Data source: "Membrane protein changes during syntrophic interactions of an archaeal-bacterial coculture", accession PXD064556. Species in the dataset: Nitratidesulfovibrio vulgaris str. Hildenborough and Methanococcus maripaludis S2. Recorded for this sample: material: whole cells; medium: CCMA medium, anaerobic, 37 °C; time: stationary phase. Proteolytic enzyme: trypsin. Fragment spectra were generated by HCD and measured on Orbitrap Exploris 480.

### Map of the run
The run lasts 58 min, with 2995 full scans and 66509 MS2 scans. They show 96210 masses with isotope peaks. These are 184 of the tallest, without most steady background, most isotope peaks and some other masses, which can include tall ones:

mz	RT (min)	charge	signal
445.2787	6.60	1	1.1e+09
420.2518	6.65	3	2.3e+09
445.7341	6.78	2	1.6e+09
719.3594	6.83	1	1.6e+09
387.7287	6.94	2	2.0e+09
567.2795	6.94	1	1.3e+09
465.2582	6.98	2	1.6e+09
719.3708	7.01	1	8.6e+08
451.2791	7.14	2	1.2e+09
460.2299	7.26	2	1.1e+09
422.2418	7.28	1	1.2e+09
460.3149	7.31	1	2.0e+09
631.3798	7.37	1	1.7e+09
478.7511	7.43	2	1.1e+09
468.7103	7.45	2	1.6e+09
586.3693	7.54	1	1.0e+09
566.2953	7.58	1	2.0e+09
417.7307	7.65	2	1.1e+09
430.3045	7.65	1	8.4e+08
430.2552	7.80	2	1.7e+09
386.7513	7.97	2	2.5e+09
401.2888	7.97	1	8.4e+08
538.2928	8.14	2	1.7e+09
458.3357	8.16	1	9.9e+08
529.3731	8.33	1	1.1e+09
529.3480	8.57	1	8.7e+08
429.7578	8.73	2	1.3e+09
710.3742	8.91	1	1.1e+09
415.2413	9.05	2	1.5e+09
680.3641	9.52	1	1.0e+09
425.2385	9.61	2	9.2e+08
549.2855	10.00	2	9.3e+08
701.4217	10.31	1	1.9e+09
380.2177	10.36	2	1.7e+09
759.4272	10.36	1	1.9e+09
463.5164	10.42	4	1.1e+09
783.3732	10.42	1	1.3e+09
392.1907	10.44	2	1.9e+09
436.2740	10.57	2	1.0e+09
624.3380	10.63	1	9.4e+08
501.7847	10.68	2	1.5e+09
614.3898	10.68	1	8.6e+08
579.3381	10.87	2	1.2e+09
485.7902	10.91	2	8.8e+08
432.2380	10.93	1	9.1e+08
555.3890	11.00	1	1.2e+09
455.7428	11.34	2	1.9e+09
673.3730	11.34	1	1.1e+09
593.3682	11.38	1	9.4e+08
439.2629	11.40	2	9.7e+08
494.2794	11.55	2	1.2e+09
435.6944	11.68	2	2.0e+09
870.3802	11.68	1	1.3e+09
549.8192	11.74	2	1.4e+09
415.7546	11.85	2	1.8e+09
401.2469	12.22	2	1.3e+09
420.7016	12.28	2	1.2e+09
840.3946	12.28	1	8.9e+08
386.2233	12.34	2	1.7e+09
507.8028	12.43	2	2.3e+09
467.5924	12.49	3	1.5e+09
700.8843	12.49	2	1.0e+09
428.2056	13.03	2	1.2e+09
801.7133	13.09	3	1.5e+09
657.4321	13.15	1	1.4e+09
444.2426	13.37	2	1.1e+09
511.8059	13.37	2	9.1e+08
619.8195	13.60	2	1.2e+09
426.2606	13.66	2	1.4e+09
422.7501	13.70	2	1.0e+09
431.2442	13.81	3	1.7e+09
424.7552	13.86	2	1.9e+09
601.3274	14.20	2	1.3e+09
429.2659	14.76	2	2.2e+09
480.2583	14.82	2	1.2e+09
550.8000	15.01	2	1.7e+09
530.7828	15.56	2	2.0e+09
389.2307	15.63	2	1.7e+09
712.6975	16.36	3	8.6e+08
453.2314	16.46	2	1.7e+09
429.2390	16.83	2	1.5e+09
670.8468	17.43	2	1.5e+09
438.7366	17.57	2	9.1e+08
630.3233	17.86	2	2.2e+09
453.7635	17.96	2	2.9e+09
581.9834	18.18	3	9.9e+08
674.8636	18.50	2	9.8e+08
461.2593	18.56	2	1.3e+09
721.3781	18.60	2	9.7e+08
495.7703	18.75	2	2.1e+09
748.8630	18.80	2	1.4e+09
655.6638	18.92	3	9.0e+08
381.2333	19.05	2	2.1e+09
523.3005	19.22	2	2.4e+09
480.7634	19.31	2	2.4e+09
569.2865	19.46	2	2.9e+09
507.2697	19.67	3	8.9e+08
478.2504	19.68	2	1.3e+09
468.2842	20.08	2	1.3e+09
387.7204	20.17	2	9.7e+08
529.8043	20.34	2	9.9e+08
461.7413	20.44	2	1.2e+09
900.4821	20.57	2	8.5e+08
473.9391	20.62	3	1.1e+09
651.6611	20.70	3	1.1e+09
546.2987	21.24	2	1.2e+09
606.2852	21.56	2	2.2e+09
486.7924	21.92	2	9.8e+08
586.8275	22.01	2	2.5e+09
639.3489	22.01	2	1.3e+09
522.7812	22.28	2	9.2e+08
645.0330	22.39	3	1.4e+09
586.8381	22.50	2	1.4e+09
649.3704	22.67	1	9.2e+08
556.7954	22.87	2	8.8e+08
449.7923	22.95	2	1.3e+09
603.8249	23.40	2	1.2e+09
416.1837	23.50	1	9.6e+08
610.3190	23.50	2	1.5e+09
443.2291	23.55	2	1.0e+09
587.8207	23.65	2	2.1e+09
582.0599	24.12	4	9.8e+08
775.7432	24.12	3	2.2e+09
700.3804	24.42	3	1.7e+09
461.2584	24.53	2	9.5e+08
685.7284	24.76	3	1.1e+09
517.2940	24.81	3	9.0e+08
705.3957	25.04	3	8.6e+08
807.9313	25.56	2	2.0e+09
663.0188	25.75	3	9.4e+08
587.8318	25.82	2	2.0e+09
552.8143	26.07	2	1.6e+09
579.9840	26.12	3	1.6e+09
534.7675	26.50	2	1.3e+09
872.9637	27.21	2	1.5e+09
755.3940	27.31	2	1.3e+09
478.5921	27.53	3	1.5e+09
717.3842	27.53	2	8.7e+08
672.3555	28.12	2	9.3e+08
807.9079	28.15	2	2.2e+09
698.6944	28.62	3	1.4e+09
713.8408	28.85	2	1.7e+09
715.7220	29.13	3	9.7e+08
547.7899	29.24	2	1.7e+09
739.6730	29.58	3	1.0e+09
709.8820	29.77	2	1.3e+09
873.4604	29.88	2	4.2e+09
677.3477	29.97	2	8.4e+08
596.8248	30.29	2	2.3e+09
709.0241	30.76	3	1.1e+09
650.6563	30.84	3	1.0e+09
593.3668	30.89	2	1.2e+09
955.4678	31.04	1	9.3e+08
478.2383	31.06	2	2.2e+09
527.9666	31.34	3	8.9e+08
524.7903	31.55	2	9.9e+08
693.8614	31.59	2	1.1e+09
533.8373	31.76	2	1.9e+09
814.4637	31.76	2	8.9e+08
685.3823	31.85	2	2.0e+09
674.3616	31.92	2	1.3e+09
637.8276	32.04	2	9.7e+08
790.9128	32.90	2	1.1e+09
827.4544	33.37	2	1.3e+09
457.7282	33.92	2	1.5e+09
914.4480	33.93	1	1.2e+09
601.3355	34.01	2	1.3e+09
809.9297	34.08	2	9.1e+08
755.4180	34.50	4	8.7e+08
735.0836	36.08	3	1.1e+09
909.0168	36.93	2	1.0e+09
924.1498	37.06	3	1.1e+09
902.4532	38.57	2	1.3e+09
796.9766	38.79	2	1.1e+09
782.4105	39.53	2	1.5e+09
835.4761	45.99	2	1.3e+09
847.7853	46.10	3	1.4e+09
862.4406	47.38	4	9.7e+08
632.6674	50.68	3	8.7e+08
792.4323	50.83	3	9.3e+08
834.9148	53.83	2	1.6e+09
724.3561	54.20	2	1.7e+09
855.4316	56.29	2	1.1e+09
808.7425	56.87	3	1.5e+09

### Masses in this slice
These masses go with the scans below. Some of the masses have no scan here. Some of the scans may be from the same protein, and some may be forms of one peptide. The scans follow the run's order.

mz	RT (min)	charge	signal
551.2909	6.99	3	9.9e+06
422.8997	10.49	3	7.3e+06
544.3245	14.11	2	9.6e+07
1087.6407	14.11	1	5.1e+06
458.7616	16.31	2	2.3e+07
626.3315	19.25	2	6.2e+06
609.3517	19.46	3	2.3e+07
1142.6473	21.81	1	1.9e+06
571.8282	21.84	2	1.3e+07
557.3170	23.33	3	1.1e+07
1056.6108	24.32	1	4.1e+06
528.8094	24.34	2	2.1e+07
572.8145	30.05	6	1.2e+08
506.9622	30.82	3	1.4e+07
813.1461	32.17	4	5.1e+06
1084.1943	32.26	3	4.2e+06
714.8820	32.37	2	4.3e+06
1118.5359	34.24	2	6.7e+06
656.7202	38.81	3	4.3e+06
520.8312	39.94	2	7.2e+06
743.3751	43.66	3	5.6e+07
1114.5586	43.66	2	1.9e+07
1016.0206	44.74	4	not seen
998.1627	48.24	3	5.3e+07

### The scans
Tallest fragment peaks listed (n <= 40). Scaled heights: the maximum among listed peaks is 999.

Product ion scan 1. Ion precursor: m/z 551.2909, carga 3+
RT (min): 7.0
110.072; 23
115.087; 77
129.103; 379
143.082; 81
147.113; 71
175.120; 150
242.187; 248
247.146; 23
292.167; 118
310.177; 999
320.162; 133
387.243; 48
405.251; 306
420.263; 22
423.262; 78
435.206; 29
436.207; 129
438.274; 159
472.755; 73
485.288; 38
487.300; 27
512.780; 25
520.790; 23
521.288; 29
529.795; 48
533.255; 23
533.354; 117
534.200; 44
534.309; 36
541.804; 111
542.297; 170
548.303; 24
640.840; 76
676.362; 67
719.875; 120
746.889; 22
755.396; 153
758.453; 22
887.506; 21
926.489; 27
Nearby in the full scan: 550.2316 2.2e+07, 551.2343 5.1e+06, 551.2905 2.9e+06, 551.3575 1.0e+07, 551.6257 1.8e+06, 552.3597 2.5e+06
Peak identities:
y1: 175.120
y7: 758.453
y8: 887.506
y9++: 512.780
y10++: 548.303
y12++: 640.840
y13++: 676.362
y14++: 719.875
y15++: 755.396
b2: 143.082
y15-NH3++: 746.889
a2: 115.087
imm H: 110.072
Rank 1: AAASAGQAHETGTKPVR 0.99
From: Endonuclease III (nth, Q72DD9, Nitratidesulfovibrio vulgaris)

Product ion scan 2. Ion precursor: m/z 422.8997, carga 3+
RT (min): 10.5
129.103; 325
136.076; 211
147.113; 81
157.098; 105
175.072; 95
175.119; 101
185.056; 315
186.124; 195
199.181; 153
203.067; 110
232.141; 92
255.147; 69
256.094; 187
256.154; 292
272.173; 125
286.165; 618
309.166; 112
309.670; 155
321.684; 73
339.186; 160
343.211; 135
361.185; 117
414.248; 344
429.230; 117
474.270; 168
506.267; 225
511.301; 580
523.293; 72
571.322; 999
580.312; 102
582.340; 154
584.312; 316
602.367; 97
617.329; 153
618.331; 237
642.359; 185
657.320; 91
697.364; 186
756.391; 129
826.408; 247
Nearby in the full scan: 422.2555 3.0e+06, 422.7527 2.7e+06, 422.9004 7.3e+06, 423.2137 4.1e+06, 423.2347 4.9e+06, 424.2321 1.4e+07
Peak identities:
y1: 175.119
y2: 272.173
y3: 343.211
y4: 414.248
y5: 511.301
y5++: 256.154
y6: 582.340
y7: 697.364
y8: 826.408
y10++: 506.267
y12++: 584.312
b2: 157.098
b8: 756.391
y2-NH3: 255.147
a2: 129.103
internal-GK: 186.124
Rank 1: VGVGKEDAPAAPR 0.99
From: Endonuclease III (nth, Q72DD9, Nitratidesulfovibrio vulgaris)
Further peaks fit a co-eluting peptide: DSAPLEGR (2+, m/z 422.71): b2 203.067, y2 232.141, y3 361.185, y4 474.270, y5 571.322, y6 642.359

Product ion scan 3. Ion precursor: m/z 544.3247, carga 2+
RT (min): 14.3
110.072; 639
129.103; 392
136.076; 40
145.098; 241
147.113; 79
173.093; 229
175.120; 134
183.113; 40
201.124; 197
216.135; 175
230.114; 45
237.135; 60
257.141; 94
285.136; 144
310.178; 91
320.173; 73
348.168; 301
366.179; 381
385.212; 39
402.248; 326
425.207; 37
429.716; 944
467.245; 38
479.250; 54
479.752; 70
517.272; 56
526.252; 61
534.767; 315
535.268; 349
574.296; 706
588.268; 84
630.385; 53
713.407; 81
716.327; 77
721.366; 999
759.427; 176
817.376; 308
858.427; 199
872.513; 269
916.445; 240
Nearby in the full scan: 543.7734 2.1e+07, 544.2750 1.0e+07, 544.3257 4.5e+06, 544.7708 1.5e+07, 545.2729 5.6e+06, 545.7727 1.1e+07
Peak identities:
y1: 147.113
y6: 630.385
y7: 759.427
y8: 872.513
b2: 216.135
y1-H2O: 129.103
Rank 1: SKIEAALVEK 0.90
From: Adenylosuccinate synthetase (purA, Q725K9, Nitratidesulfovibrio vulgaris)
Further peaks fit a co-eluting peptide: EVHFGDGVAR (2+, m/z 543.77): y1 175.120, b3 366.179, y4 402.248, y5 517.272, y6 574.296, y7 721.366, y8 858.427

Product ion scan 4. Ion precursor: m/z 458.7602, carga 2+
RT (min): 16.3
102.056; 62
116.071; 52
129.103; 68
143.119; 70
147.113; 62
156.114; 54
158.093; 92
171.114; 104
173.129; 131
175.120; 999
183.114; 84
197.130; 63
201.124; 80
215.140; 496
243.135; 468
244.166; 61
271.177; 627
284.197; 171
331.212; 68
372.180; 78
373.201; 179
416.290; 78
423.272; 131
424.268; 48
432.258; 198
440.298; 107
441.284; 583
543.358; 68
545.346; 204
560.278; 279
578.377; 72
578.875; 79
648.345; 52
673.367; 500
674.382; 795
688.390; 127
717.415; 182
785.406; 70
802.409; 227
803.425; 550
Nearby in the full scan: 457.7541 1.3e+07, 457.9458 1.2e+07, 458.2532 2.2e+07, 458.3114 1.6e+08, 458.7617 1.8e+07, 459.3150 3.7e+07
Peak identities:
y1: 175.120
y3: 331.212
y4: 432.258
y5: 545.346
y6: 674.382
y7: 803.425
b2: 243.135
b3: 372.180
y1-NH3: 158.093
y7-H2O: 785.406
a2: 215.140
imm E: 102.056
Rank 1: IEEITGVR 0.99
From: Adenylosuccinate synthetase (purA, Q725K9, Nitratidesulfovibrio vulgaris)

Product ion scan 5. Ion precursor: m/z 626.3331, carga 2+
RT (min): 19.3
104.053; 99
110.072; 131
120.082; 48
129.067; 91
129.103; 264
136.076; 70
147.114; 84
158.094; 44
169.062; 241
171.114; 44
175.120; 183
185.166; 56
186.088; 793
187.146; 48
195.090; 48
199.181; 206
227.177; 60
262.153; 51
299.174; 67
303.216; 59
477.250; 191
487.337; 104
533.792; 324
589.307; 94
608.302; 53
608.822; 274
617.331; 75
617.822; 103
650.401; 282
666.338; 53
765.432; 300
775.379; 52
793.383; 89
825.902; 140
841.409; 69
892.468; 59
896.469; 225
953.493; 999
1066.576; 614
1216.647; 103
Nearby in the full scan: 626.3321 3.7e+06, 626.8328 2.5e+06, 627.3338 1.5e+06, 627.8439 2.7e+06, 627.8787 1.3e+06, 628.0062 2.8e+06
Peak identities:
y1: 175.120
y2: 303.216
y4: 487.337
y5: 650.401
y6: 765.432
y7: 896.469
y8: 953.493
y8++: 477.250
y9: 1066.576
y9++: 533.792
b2: 186.088
b3: 299.174
y10-NH3++: 589.307
b2-NH3: 169.062
a2: 158.094
prec-H2O++: 617.331
prec-NH3++: 617.822
internal-LG: 171.114
imm M: 104.053
imm Y: 136.076
Rank 1: GQLGMDYAIKR 0.99
From: Protein DVU_0532 (DVU_0532, P33392, Nitratidesulfovibrio vulgaris)

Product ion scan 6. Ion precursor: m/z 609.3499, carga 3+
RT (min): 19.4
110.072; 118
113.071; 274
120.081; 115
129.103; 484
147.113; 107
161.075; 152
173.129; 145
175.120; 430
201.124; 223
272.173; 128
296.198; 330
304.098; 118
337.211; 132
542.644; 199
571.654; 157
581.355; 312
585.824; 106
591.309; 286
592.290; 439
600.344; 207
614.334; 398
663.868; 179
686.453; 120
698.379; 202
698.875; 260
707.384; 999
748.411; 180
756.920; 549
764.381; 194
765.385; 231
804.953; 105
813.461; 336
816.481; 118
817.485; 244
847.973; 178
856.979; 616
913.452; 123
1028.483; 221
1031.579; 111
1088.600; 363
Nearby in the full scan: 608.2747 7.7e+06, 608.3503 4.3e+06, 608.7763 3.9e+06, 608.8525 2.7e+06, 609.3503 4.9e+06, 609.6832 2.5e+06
Peak identities:
y1: 175.120
y5++: 337.211
y9++: 585.824
y10++: 614.334
y11++: 663.868
y12++: 707.384
y13++: 756.920
y14++: 813.461
y14+++: 542.644
y15++: 856.979
y15+++: 571.654
b2: 201.124
b14++: 748.411
y12-H2O++: 698.379
y12-NH3++: 698.875
y14-NH3++: 804.953
y15-H2O++: 847.973
b3-H2O: 296.198
a2: 173.129
Rank 1: ISLVSVGPERDQTIRR 0.99
From: Adenylosuccinate synthetase (purA, Q725K9, Nitratidesulfovibrio vulgaris)

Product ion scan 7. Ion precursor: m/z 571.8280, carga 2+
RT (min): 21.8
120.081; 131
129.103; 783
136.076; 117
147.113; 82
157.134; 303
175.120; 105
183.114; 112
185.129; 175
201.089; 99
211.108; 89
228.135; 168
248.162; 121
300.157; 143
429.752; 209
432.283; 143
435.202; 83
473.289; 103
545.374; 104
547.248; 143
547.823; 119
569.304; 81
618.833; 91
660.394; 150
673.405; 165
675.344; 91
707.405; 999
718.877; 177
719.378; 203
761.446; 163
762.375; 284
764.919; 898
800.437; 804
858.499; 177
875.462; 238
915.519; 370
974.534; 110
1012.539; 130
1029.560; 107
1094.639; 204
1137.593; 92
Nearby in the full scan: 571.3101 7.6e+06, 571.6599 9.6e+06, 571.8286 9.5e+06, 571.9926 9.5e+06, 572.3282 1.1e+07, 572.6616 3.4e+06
Peak identities:
y1: 147.113
y2: 248.162
y4: 432.283
y6: 660.394
y7: 761.446
y8: 858.499
y8++: 429.752
y9: 915.519
y10: 1029.560
b2: 228.135
y1-H2O: 129.103
y10-NH3: 1012.539
b2-NH3: 211.108
internal-DIA: 300.157
Rank 1: LNGPTDIALTK 0.99
From: Adenylosuccinate synthetase (purA, Q725K9, Nitratidesulfovibrio vulgaris)
Further peaks fit a co-eluting peptide: FKAEVYVLSKEEGGR (3+, m/z 571.31): y1 175.120, y5 547.248, y6 675.344, y7 762.375, y8 875.462, y9 974.534, y10 1137.593

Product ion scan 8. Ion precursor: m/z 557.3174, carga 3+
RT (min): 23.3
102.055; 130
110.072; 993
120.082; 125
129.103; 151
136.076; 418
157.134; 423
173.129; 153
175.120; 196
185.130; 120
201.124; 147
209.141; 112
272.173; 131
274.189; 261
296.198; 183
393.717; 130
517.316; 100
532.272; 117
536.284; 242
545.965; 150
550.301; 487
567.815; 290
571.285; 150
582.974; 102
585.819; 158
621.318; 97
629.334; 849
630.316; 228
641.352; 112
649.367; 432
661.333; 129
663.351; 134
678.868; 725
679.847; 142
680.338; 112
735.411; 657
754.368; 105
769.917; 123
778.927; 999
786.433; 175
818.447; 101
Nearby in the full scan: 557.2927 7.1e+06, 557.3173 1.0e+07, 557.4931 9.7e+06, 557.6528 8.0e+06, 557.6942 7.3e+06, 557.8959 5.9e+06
Against scan 6, the neutral mass is about 156.10 Da lighter. The peaks in common include scan 6's b2 and y1. Moved by the same mass, divided by the ion's charge: that scan's y10++ to 536.284 (y9++ here), y11++ to 585.819 (y10++ here), y12++ to 629.334 (y11++ here), y13++ to 678.868 (y12++ here), y14++ to 735.411 (y13++ here).
Peak identities:
y1: 175.120
y4: 517.316
y9++: 536.284
y10++: 585.819
y11++: 629.334
y12++: 678.868
y13++: 735.411
y14++: 778.927
b2: 201.124
b12++: 641.352
y14-H2O++: 769.917
b3-H2O: 296.198
a2: 173.129
imm E: 102.055
Rank 1: ISLVSVGPERDQTIR 0.99
From: Adenylosuccinate synthetase (purA, Q725K9, Nitratidesulfovibrio vulgaris)

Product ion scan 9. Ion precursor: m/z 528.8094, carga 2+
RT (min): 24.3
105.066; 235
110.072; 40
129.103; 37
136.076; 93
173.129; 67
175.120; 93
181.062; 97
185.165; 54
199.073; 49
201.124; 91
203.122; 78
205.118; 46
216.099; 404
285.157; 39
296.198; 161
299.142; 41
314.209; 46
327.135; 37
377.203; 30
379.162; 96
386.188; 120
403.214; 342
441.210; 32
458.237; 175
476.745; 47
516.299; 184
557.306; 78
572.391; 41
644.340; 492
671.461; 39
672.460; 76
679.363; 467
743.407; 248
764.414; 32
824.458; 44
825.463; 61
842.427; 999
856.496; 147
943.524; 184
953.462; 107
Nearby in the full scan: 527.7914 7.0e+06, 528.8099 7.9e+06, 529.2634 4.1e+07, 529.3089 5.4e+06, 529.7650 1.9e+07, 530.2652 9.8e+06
Peak identities:
y1: 175.120
y4: 458.237
y5: 557.306
y6: 644.340
y7: 743.407
y8: 856.496
y9: 943.524
b2: 201.124
b3: 314.209
y4-NH3: 441.210
b3-H2O: 296.198
a2: 173.129
Rank 1: ISLVSVGPER 0.99
From: Adenylosuccinate synthetase (purA, Q725K9, Nitratidesulfovibrio vulgaris)
Further peaks fit a co-eluting peptide: SQYYIPMR (2+, m/z 529.26): b2 216.099, b3 379.162, y3 403.214, y4 516.299, y5 679.363, y6 842.427

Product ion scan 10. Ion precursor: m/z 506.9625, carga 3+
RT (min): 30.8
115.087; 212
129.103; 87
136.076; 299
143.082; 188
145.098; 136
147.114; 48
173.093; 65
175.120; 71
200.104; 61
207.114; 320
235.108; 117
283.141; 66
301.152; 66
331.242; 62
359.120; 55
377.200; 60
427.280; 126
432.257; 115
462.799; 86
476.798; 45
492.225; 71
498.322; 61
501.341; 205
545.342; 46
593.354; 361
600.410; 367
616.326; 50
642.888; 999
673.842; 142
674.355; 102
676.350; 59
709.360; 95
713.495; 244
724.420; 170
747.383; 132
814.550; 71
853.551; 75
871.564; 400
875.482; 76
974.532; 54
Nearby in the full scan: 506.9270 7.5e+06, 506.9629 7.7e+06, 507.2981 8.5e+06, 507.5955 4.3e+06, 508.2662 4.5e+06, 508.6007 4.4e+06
Relative to scan 4, this peptide measures about 602.36 Da heavier. Recurring here: that scan's y1, y4 and y5. Moved by the same mass: scan 4's b3 to 974.532 (b8 here).
Peak identities:
y1: 175.120
y4: 432.257
y5: 545.342
y10++: 593.354
y11++: 642.888
y12++: 724.420
b2: 235.108
b8: 974.532
a2: 207.114
imm Y: 136.076
Rank 1: AYVLRIEEITGVR 0.99
From: Adenylosuccinate synthetase (purA, Q725K9, Nitratidesulfovibrio vulgaris)
Further peaks fit a co-eluting peptide: TADNEIKAAIDAMR (3+, m/z 506.93): b2 173.093, y3 377.200, y4 492.225, y6 676.350, y7 747.383, y8 875.482

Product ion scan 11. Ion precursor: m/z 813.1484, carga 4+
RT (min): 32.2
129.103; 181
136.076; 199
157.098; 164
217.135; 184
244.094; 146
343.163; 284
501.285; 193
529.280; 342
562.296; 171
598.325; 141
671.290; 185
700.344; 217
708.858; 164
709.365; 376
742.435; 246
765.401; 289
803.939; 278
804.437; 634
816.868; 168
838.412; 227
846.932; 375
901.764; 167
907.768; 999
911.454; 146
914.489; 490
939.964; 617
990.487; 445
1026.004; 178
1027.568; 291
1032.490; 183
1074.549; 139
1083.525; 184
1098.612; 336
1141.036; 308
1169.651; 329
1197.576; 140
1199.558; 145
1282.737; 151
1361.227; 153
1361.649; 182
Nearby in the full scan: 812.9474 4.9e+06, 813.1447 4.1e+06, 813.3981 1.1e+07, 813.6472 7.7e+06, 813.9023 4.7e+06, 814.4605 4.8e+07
Peak identities:
y6: 562.296
y7: 709.365
y8: 838.412
y10: 1032.490
y13++: 708.858
y14++: 765.401
y15++: 846.932
y16++: 911.454
y17++: 939.964
y18++: 990.487
y19++: 1026.004
y20++: 1083.525
y21++: 1141.036
y22++: 1197.576
y25+++: 907.768
b2: 157.098
b6: 529.280
b12: 1199.558
y13-NH3++: 700.344
a2: 129.103
a6: 501.285
internal-PTELDD: 671.290
imm Y: 136.076
Rank 1: VGAGPFPTELDDATGEYLQQKGHEFGATTGR 0.99
From: Adenylosuccinate synthetase (purA, Q725K9, Nitratidesulfovibrio vulgaris)

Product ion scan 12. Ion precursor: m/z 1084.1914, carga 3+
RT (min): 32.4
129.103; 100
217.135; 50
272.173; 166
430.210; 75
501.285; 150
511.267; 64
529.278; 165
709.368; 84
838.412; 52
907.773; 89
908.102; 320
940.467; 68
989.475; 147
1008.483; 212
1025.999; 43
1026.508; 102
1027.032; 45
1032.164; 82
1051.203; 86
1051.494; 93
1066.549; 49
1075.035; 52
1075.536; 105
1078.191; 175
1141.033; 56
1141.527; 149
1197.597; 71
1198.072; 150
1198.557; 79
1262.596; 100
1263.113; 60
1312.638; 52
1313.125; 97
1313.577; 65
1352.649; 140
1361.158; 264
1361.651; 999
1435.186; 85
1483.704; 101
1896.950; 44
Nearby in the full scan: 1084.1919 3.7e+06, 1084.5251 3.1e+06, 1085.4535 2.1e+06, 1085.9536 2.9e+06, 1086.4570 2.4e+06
Peak identities:
y7: 709.368
y8: 838.412
y17++: 940.467
y19++: 1026.508
y21++: 1141.527
y22++: 1198.072
y23++: 1262.596
y24++: 1313.125
y25++: 1361.651
y26++: 1435.186
y27++: 1483.704
y28+++: 1008.483
y29+++: 1032.164
b6: 529.278
y25-H2O++: 1352.649
b6-H2O: 511.267
b11-H2O: 1066.549
b23-NH3++: 1198.557
a2: 129.103
a6: 501.285
prec-H2O+++: 1078.191
Rank 1: VGAGPFPTELDDATGEYLQ[Deamidated]QKGHEFGATTGR 0.45; VGAGPFPTELDDATGEYLQQ[Deamidated]KGHEFGATTGR 0.40
From: Adenylosuccinate synthetase (purA, Q725K9, Nitratidesulfovibrio vulgaris)

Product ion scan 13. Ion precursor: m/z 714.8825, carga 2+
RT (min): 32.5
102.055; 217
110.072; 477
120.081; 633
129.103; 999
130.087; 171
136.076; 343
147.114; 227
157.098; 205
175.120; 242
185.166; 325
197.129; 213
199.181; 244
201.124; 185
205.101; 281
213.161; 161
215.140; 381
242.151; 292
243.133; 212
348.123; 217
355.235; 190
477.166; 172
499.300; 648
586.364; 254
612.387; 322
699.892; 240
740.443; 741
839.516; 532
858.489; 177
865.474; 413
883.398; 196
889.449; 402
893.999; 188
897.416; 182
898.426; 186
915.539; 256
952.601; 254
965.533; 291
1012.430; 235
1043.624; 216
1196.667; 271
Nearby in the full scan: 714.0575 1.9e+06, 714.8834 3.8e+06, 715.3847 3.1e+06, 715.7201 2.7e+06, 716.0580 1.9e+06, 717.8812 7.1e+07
Peak identities:
y1: 175.120
y5: 499.300
y6: 612.387
y7: 740.443
y8: 839.516
y9: 952.601
y11: 1196.667
b3: 348.123
b4: 477.166
a2: 205.101
imm E: 102.055
Rank 1: TMDELVQLPGVAR 0.99
From: Endonuclease III (nth, Q72DD9, Nitratidesulfovibrio vulgaris)

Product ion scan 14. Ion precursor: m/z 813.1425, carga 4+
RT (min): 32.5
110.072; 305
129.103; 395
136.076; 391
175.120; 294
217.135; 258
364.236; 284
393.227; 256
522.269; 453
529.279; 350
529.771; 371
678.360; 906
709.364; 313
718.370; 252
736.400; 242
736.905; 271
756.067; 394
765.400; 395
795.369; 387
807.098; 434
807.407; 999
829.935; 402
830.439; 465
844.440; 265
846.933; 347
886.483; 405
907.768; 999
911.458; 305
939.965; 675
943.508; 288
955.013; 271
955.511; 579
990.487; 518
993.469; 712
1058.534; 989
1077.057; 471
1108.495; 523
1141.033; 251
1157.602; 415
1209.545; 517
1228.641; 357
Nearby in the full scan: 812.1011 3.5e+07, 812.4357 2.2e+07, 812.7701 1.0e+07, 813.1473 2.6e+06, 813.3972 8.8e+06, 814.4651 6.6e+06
Same precursor as scan 11 and at about the same time. Shared peaks include that scan's y7, y14++, y15++, y16++, y17++, y18++, y21++ and y25+++.
Peak identities:
y1: 175.120
y7: 709.364
y14++: 765.400
y15++: 846.933
y16++: 911.458
y17++: 939.965
y18++: 990.487
y21++: 1141.033
y25+++: 907.768
b6: 529.279
a2: 129.103
imm H: 110.072
imm Y: 136.076
Rank 1: VGAGPFPTELDDATGEYLQQKGHEFGATTGR 0.90
From: Adenylosuccinate synthetase (purA, Q725K9, Nitratidesulfovibrio vulgaris)
Further peaks fit a co-eluting peptide: LLHPYGYVDVATDGEEGVEAFR (3+, m/z 813.07): b3 364.236, y3 393.227, y4 522.269, y6 678.360, y7 807.407, b7 844.440, b8 943.508, y9 993.469, b9 1058.534, y10 1108.495, b10 1157.602, y11 1209.545, b11 1228.641

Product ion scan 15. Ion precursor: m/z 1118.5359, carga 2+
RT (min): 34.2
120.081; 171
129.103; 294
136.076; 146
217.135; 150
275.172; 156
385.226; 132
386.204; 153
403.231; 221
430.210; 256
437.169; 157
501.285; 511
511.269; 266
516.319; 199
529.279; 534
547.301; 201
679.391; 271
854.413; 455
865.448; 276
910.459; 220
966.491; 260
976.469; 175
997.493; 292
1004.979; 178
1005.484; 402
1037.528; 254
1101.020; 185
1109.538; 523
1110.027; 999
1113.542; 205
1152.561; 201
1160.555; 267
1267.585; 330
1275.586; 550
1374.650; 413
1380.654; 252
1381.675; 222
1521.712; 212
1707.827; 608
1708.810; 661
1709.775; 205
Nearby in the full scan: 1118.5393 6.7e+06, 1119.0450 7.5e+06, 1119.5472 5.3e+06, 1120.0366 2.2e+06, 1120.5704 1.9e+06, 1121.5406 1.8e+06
Peak identities:
y2: 275.172
y3: 403.231
y4: 516.319
y5: 679.391
y7: 865.448
y8: 966.491
y9: 1037.528
y10: 1152.561
y11: 1267.585
y12: 1380.654
y15: 1707.827
y15++: 854.413
y17++: 976.469
y18++: 1004.979
b6: 529.279
y3-NH3: 386.204
b6-H2O: 511.269
a2: 129.103
a6: 501.285
prec-H2O++: 1109.538
prec-NH3++: 1110.027
imm F: 120.081
imm Y: 136.076
y18++ 13C: 1005.484
Rank 1: VGAGPFPTELDDATGEYLQQK 0.90
From: Adenylosuccinate synthetase (purA, Q725K9, Nitratidesulfovibrio vulgaris)

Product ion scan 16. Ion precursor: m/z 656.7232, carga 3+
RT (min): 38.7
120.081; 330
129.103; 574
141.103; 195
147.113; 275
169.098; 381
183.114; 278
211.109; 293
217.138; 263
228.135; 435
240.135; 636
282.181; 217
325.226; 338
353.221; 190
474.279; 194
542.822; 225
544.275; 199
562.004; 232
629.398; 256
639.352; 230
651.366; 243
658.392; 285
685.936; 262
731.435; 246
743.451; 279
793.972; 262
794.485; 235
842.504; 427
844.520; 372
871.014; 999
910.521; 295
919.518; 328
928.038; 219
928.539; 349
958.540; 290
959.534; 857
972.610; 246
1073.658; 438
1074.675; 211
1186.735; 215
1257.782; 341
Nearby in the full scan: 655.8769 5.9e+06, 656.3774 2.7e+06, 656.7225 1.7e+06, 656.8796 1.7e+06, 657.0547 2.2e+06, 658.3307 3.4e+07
Compared with scan 7, the neutral mass is about 825.51 Da heavier. Recurring here: scan 7's b2 and y1. Shifted by that mass, divided by the ion's charge: scan 7's y2 to 1073.658 (y10 here), y4 to 1257.782 (y12 here), y8++ to 842.504 (y16++ here).
Peak identities:
y1: 147.113
y7: 731.435
y8: 844.520
y9: 972.610
y10: 1073.658
y11: 1186.735
y12: 1257.782
y12++: 629.398
y13++: 685.936
y14++: 743.451
y15++: 793.972
y16++: 842.504
y16+++: 562.004
y17++: 871.014
y18++: 928.038
b2: 228.135
y1-H2O: 129.103
y18-NH3++: 919.518
b2-NH3: 211.109
y18++ 13C: 928.539
Rank 1: LNGPTDIALTKLDVLSGLK 0.99
From: Adenylosuccinate synthetase (purA, Q725K9, Nitratidesulfovibrio vulgaris)

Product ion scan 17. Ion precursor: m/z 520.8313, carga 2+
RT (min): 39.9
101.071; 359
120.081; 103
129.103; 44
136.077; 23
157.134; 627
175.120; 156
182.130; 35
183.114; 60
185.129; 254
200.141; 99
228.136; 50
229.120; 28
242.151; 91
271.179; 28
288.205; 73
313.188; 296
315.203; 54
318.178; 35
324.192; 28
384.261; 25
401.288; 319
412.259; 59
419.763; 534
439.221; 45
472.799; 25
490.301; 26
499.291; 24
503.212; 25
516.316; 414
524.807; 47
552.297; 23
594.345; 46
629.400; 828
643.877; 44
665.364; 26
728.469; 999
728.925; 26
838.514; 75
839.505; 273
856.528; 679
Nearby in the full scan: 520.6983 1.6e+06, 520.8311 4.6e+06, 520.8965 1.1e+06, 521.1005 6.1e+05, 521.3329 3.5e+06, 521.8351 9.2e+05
Peak identities:
y1: 175.120
y2: 288.205
y3: 401.288
y4: 516.316
y5: 629.400
y5++: 315.203
y6: 728.469
y7: 856.528
b2: 185.129
b3: 313.188
b4: 412.259
y2-NH3: 271.179
y3-NH3: 384.261
y4-NH3: 499.291
y7-H2O: 838.514
y7-NH3: 839.505
y7-H2O++: 419.763
a2: 157.134
internal-QV-CO: 200.141
internal-QV: 228.136
internal-LD: 229.120
internal-LQ: 242.151
imm Q: 101.071
Rank 1: ALQVLDLLR 0.99
From: Endonuclease III (nth, Q72DD9, Nitratidesulfovibrio vulgaris)

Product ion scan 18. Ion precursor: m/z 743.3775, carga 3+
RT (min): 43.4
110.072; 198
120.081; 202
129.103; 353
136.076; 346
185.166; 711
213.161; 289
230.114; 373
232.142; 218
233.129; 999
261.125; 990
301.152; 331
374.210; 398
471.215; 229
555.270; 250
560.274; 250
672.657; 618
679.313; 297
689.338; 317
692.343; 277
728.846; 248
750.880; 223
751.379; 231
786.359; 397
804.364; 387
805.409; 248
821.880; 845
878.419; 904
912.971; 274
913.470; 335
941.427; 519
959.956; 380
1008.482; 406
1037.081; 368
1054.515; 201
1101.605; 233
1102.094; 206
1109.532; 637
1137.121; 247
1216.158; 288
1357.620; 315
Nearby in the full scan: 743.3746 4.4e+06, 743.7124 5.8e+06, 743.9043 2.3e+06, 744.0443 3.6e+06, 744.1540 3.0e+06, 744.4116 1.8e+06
Peak identities:
y2: 232.142
y6: 689.338
y7: 804.364
y8: 941.427
y8++: 471.215
y9: 1054.515
y12: 1357.620
y12++: 679.313
y13++: 728.846
y14++: 786.359
y15++: 821.880
y16++: 878.419
y17++: 959.956
y18++: 1008.482
y18+++: 672.657
b2: 213.161
a2: 185.166
internal-PY-CO: 233.129
internal-PY: 261.125
internal-PYL: 374.210
internal-PYLAD: 560.274
imm H: 110.072
imm Y: 136.076
Rank 1: LVPYLADVSSEIHDAWAEGR 0.99
From: Adenylosuccinate synthetase (purA, Q725K9, Nitratidesulfovibrio vulgaris)

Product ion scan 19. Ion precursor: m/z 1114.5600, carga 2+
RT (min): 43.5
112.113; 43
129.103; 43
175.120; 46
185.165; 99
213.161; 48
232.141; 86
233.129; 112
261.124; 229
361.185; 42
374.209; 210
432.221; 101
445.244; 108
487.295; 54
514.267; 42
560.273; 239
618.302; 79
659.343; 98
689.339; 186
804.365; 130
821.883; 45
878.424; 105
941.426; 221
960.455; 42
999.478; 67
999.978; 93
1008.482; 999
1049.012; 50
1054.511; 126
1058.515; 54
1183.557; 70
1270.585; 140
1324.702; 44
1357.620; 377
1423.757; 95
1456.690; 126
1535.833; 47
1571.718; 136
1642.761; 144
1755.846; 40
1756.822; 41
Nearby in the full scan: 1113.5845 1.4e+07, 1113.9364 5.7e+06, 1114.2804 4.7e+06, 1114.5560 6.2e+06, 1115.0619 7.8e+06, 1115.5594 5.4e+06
Same neutral mass as scan 18, in a different charge state and at about the same time. Recurring here: scan 18's y6, y7, y8, y9, y12, y15++, y16++ and y18++.
Peak identities:
y1: 175.120
y2: 232.141
y3: 361.185
y4: 432.221
y5: 618.302
y6: 689.339
y7: 804.365
y8: 941.426
y9: 1054.511
y10: 1183.557
y11: 1270.585
y12: 1357.620
y13: 1456.690
y14: 1571.718
y15: 1642.761
y15++: 821.883
y16: 1755.846
y16++: 878.424
y18++: 1008.482
b2: 213.161
y18-H2O++: 999.478
y18-NH3++: 999.978
y19-H2O++: 1049.012
a2: 185.165
internal-PY-CO: 233.129
internal-PY: 261.124
internal-PYL: 374.209
internal-PYLA: 445.244
internal-PYLAD: 560.273
internal-PYLADV: 659.343
Rank 1: LVPYLADVSSEIHDAWAEGR 0.99
From: Adenylosuccinate synthetase (purA, Q725K9, Nitratidesulfovibrio vulgaris)

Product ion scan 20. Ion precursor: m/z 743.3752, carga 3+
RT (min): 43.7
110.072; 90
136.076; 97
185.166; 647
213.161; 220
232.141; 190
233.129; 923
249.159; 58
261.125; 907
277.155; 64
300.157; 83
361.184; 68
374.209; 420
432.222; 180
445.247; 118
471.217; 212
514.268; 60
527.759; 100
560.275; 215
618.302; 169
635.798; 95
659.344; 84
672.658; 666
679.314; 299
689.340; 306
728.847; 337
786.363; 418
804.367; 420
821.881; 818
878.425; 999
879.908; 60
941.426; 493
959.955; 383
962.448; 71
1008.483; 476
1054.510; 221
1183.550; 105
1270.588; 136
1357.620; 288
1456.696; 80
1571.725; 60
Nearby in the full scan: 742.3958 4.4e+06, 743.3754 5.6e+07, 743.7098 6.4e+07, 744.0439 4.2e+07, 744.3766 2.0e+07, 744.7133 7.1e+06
The same neutral mass as scan 19, at another charge and at about the same time. The peaks in common include scan 19's y10, y11, y12, y13, y14, y15++, y16++ and y18++.
Peak identities:
y2: 232.141
y3: 361.184
y4: 432.222
y5: 618.302
y6: 689.340
y7: 804.367
y8: 941.426
y8++: 471.217
y9: 1054.510
y9++: 527.759
y10: 1183.550
y11: 1270.588
y11++: 635.798
y12: 1357.620
y12++: 679.314
y13: 1456.696
y13++: 728.847
y14: 1571.725
y14++: 786.363
y15++: 821.881
y16++: 878.425
y17++: 959.955
y18++: 1008.483
y18+++: 672.658
b2: 213.161
a2: 185.166
internal-PY-CO: 233.129
internal-YL-CO: 249.159
internal-PY: 261.125
internal-YL: 277.155
internal-LAD: 300.157
internal-PYL: 374.209
internal-PYLA: 445.247
internal-PYLAD: 560.275
internal-PYLADV: 659.344
imm H: 110.072
imm Y: 136.076
Rank 1: LVPYLADVSSEIHDAWAEGR 0.99
From: Adenylosuccinate synthetase (purA, Q725K9, Nitratidesulfovibrio vulgaris)

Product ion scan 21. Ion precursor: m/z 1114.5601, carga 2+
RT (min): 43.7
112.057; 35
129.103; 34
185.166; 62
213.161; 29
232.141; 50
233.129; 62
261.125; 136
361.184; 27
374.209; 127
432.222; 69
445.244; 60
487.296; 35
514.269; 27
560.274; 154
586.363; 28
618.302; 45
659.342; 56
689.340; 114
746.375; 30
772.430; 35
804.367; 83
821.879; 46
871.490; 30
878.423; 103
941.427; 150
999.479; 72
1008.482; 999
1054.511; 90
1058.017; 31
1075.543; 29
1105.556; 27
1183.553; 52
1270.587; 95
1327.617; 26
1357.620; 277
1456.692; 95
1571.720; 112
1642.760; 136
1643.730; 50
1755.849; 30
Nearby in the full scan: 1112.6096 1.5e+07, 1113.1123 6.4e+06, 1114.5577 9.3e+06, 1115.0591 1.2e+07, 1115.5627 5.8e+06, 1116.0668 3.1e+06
The same precursor as scan 19 and at about the same time. Recurring here: scan 19's y12, y13, y14, y15, y15++, y16, y16++ and y18++.
Peak identities:
y2: 232.141
y3: 361.184
y4: 432.222
y5: 618.302
y6: 689.340
y7: 804.367
y8: 941.427
y9: 1054.511
y10: 1183.553
y11: 1270.587
y12: 1357.620
y13: 1456.692
y14: 1571.720
y15: 1642.760
y15++: 821.879
y16: 1755.849
y16++: 878.423
y18++: 1008.482
y19++: 1058.017
b2: 213.161
b5: 586.363
b7: 772.430
b8: 871.490
y18-H2O++: 999.479
a2: 185.166
prec-H2O++: 1105.556
internal-PY-CO: 233.129
internal-PY: 261.125
internal-PYL: 374.209
internal-PYLA: 445.244
internal-PYLAD: 560.274
internal-PYLADV: 659.342
Rank 1: LVPYLADVSSEIHDAWAEGR 0.99
From: Adenylosuccinate synthetase (purA, Q725K9, Nitratidesulfovibrio vulgaris)

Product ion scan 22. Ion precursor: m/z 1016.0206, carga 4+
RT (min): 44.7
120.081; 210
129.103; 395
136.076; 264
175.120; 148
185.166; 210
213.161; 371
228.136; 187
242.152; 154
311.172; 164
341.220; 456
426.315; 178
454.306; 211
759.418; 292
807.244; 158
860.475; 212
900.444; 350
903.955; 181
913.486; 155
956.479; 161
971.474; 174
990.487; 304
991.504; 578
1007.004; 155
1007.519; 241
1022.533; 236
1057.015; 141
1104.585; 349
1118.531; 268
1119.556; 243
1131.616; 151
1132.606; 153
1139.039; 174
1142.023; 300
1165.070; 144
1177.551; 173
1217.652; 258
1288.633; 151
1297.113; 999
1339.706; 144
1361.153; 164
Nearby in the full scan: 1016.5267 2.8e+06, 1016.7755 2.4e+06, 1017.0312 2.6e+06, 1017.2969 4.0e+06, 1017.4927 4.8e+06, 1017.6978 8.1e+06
Peak identities:
y9: 971.474
y10: 1118.531
y12: 1288.633
y17++: 900.444
y20++: 1057.015
b21++: 1131.616
y1-H2O: 129.103
imm F: 120.081
imm Y: 136.076
Rank 1: SKIEAALVEKNALFTGLYGQQPLDADAVFEEVMAHGAK 0.60
From: Adenylosuccinate synthetase (purA, Q725K9, Nitratidesulfovibrio vulgaris), if the peptide is right

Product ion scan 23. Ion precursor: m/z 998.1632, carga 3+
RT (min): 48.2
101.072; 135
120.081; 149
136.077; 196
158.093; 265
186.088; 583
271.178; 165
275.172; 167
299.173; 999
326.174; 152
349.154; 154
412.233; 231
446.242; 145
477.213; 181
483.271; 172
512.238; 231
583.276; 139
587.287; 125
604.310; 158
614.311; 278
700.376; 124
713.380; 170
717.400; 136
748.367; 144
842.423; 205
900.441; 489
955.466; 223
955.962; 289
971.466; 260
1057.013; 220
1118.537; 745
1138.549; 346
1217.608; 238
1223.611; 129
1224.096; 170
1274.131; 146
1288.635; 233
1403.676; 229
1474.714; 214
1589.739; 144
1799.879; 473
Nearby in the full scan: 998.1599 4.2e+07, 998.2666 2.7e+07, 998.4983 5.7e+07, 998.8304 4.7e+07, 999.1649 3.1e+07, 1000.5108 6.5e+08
Peak identities:
y3: 275.172
y4: 412.233
y5: 483.271
y6: 614.311
y7: 713.380
y8: 842.423
y9: 971.466
y10: 1118.537
y11: 1217.608
y12: 1288.635
y13: 1403.676
y14: 1474.714
y15: 1589.739
y17: 1799.879
y17++: 900.441
y20++: 1057.013
y21++: 1138.549
y24++: 1274.131
b2: 186.088
b3: 299.173
b4: 446.242
b6: 604.310
b7: 717.400
y18-H2O++: 955.466
y18-NH3++: 955.962
b6-NH3: 587.287
b7-NH3: 700.376
a2: 158.093
a3: 271.178
internal-PLD: 326.174
internal-YGQ: 349.154
internal-YGQQ: 477.213
internal-PLDAD: 512.238
internal-PLDADA: 583.276
imm Q: 101.072
imm F: 120.081
imm Y: 136.077
Rank 1: NALFTGLYGQQPLDADAVFEEVMAHGAK 0.99
From: Adenylosuccinate synthetase (purA, Q725K9, Nitratidesulfovibrio vulgaris)

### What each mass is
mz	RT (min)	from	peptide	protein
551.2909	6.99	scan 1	AAASAGQAHETGTKPVR	nth
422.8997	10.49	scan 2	VGVGKEDAPAAPR	nth
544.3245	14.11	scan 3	SKIEAALVEK	purA
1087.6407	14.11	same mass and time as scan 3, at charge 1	SKIEAALVEK	purA
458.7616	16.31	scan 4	IEEITGVR	purA
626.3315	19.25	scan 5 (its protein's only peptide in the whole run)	GQLGMDYAIKR	DVU_0532 (rests on one peptide)
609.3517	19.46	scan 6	ISLVSVGPERDQTIRR	purA
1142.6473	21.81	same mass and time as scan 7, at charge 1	LNGPTDIALTK	purA
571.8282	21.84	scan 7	LNGPTDIALTK	purA
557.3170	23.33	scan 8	ISLVSVGPERDQTIR	purA
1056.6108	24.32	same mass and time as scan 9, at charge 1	ISLVSVGPER	purA
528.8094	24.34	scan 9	ISLVSVGPER	purA
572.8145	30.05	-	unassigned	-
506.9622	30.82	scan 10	AYVLRIEEITGVR	purA
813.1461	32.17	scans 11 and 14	VGAGPFPTELDDATGEYLQQKGHEFGATTGR	purA
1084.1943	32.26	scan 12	VGAGPFPTELDDATGEYLQ[Deamidated]QKGHEFGATTGR (uncertain)	purA
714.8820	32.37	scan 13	TMDELVQLPGVAR	nth
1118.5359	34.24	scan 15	VGAGPFPTELDDATGEYLQQK	purA
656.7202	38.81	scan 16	LNGPTDIALTKLDVLSGLK	purA
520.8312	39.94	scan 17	ALQVLDLLR	nth
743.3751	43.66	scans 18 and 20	LVPYLADVSSEIHDAWAEGR	purA
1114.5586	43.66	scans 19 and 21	LVPYLADVSSEIHDAWAEGR	purA
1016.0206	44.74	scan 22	SKIEAALVEKNALFTGLYGQQPLDADAVFEEVMAHGAK (uncertain)	purA, if the peptide is right
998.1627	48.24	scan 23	NALFTGLYGQQPLDADAVFEEVMAHGAK	purA

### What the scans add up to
- Scans 1, 2, 13 and 17: 4 peptides of Endonuclease III (nth, Q72DD9, Nitratidesulfovibrio vulgaris). These scans cover residues 10-18, 111-123, 211-223 and 258-274 of its 285 residues.
- Scans 3, 4, 6, 7, 8, 9, 10, 11, 12, 14, 15, 16, 18, 19, 20, 21 and 23: 12 peptides of Adenylosuccinate synthetase (purA, Q725K9, Nitratidesulfovibrio vulgaris). These scans cover residues 161-218, 275-305, 323-341 and 398-426 of its 426 residues. Scan 22 may belong here too.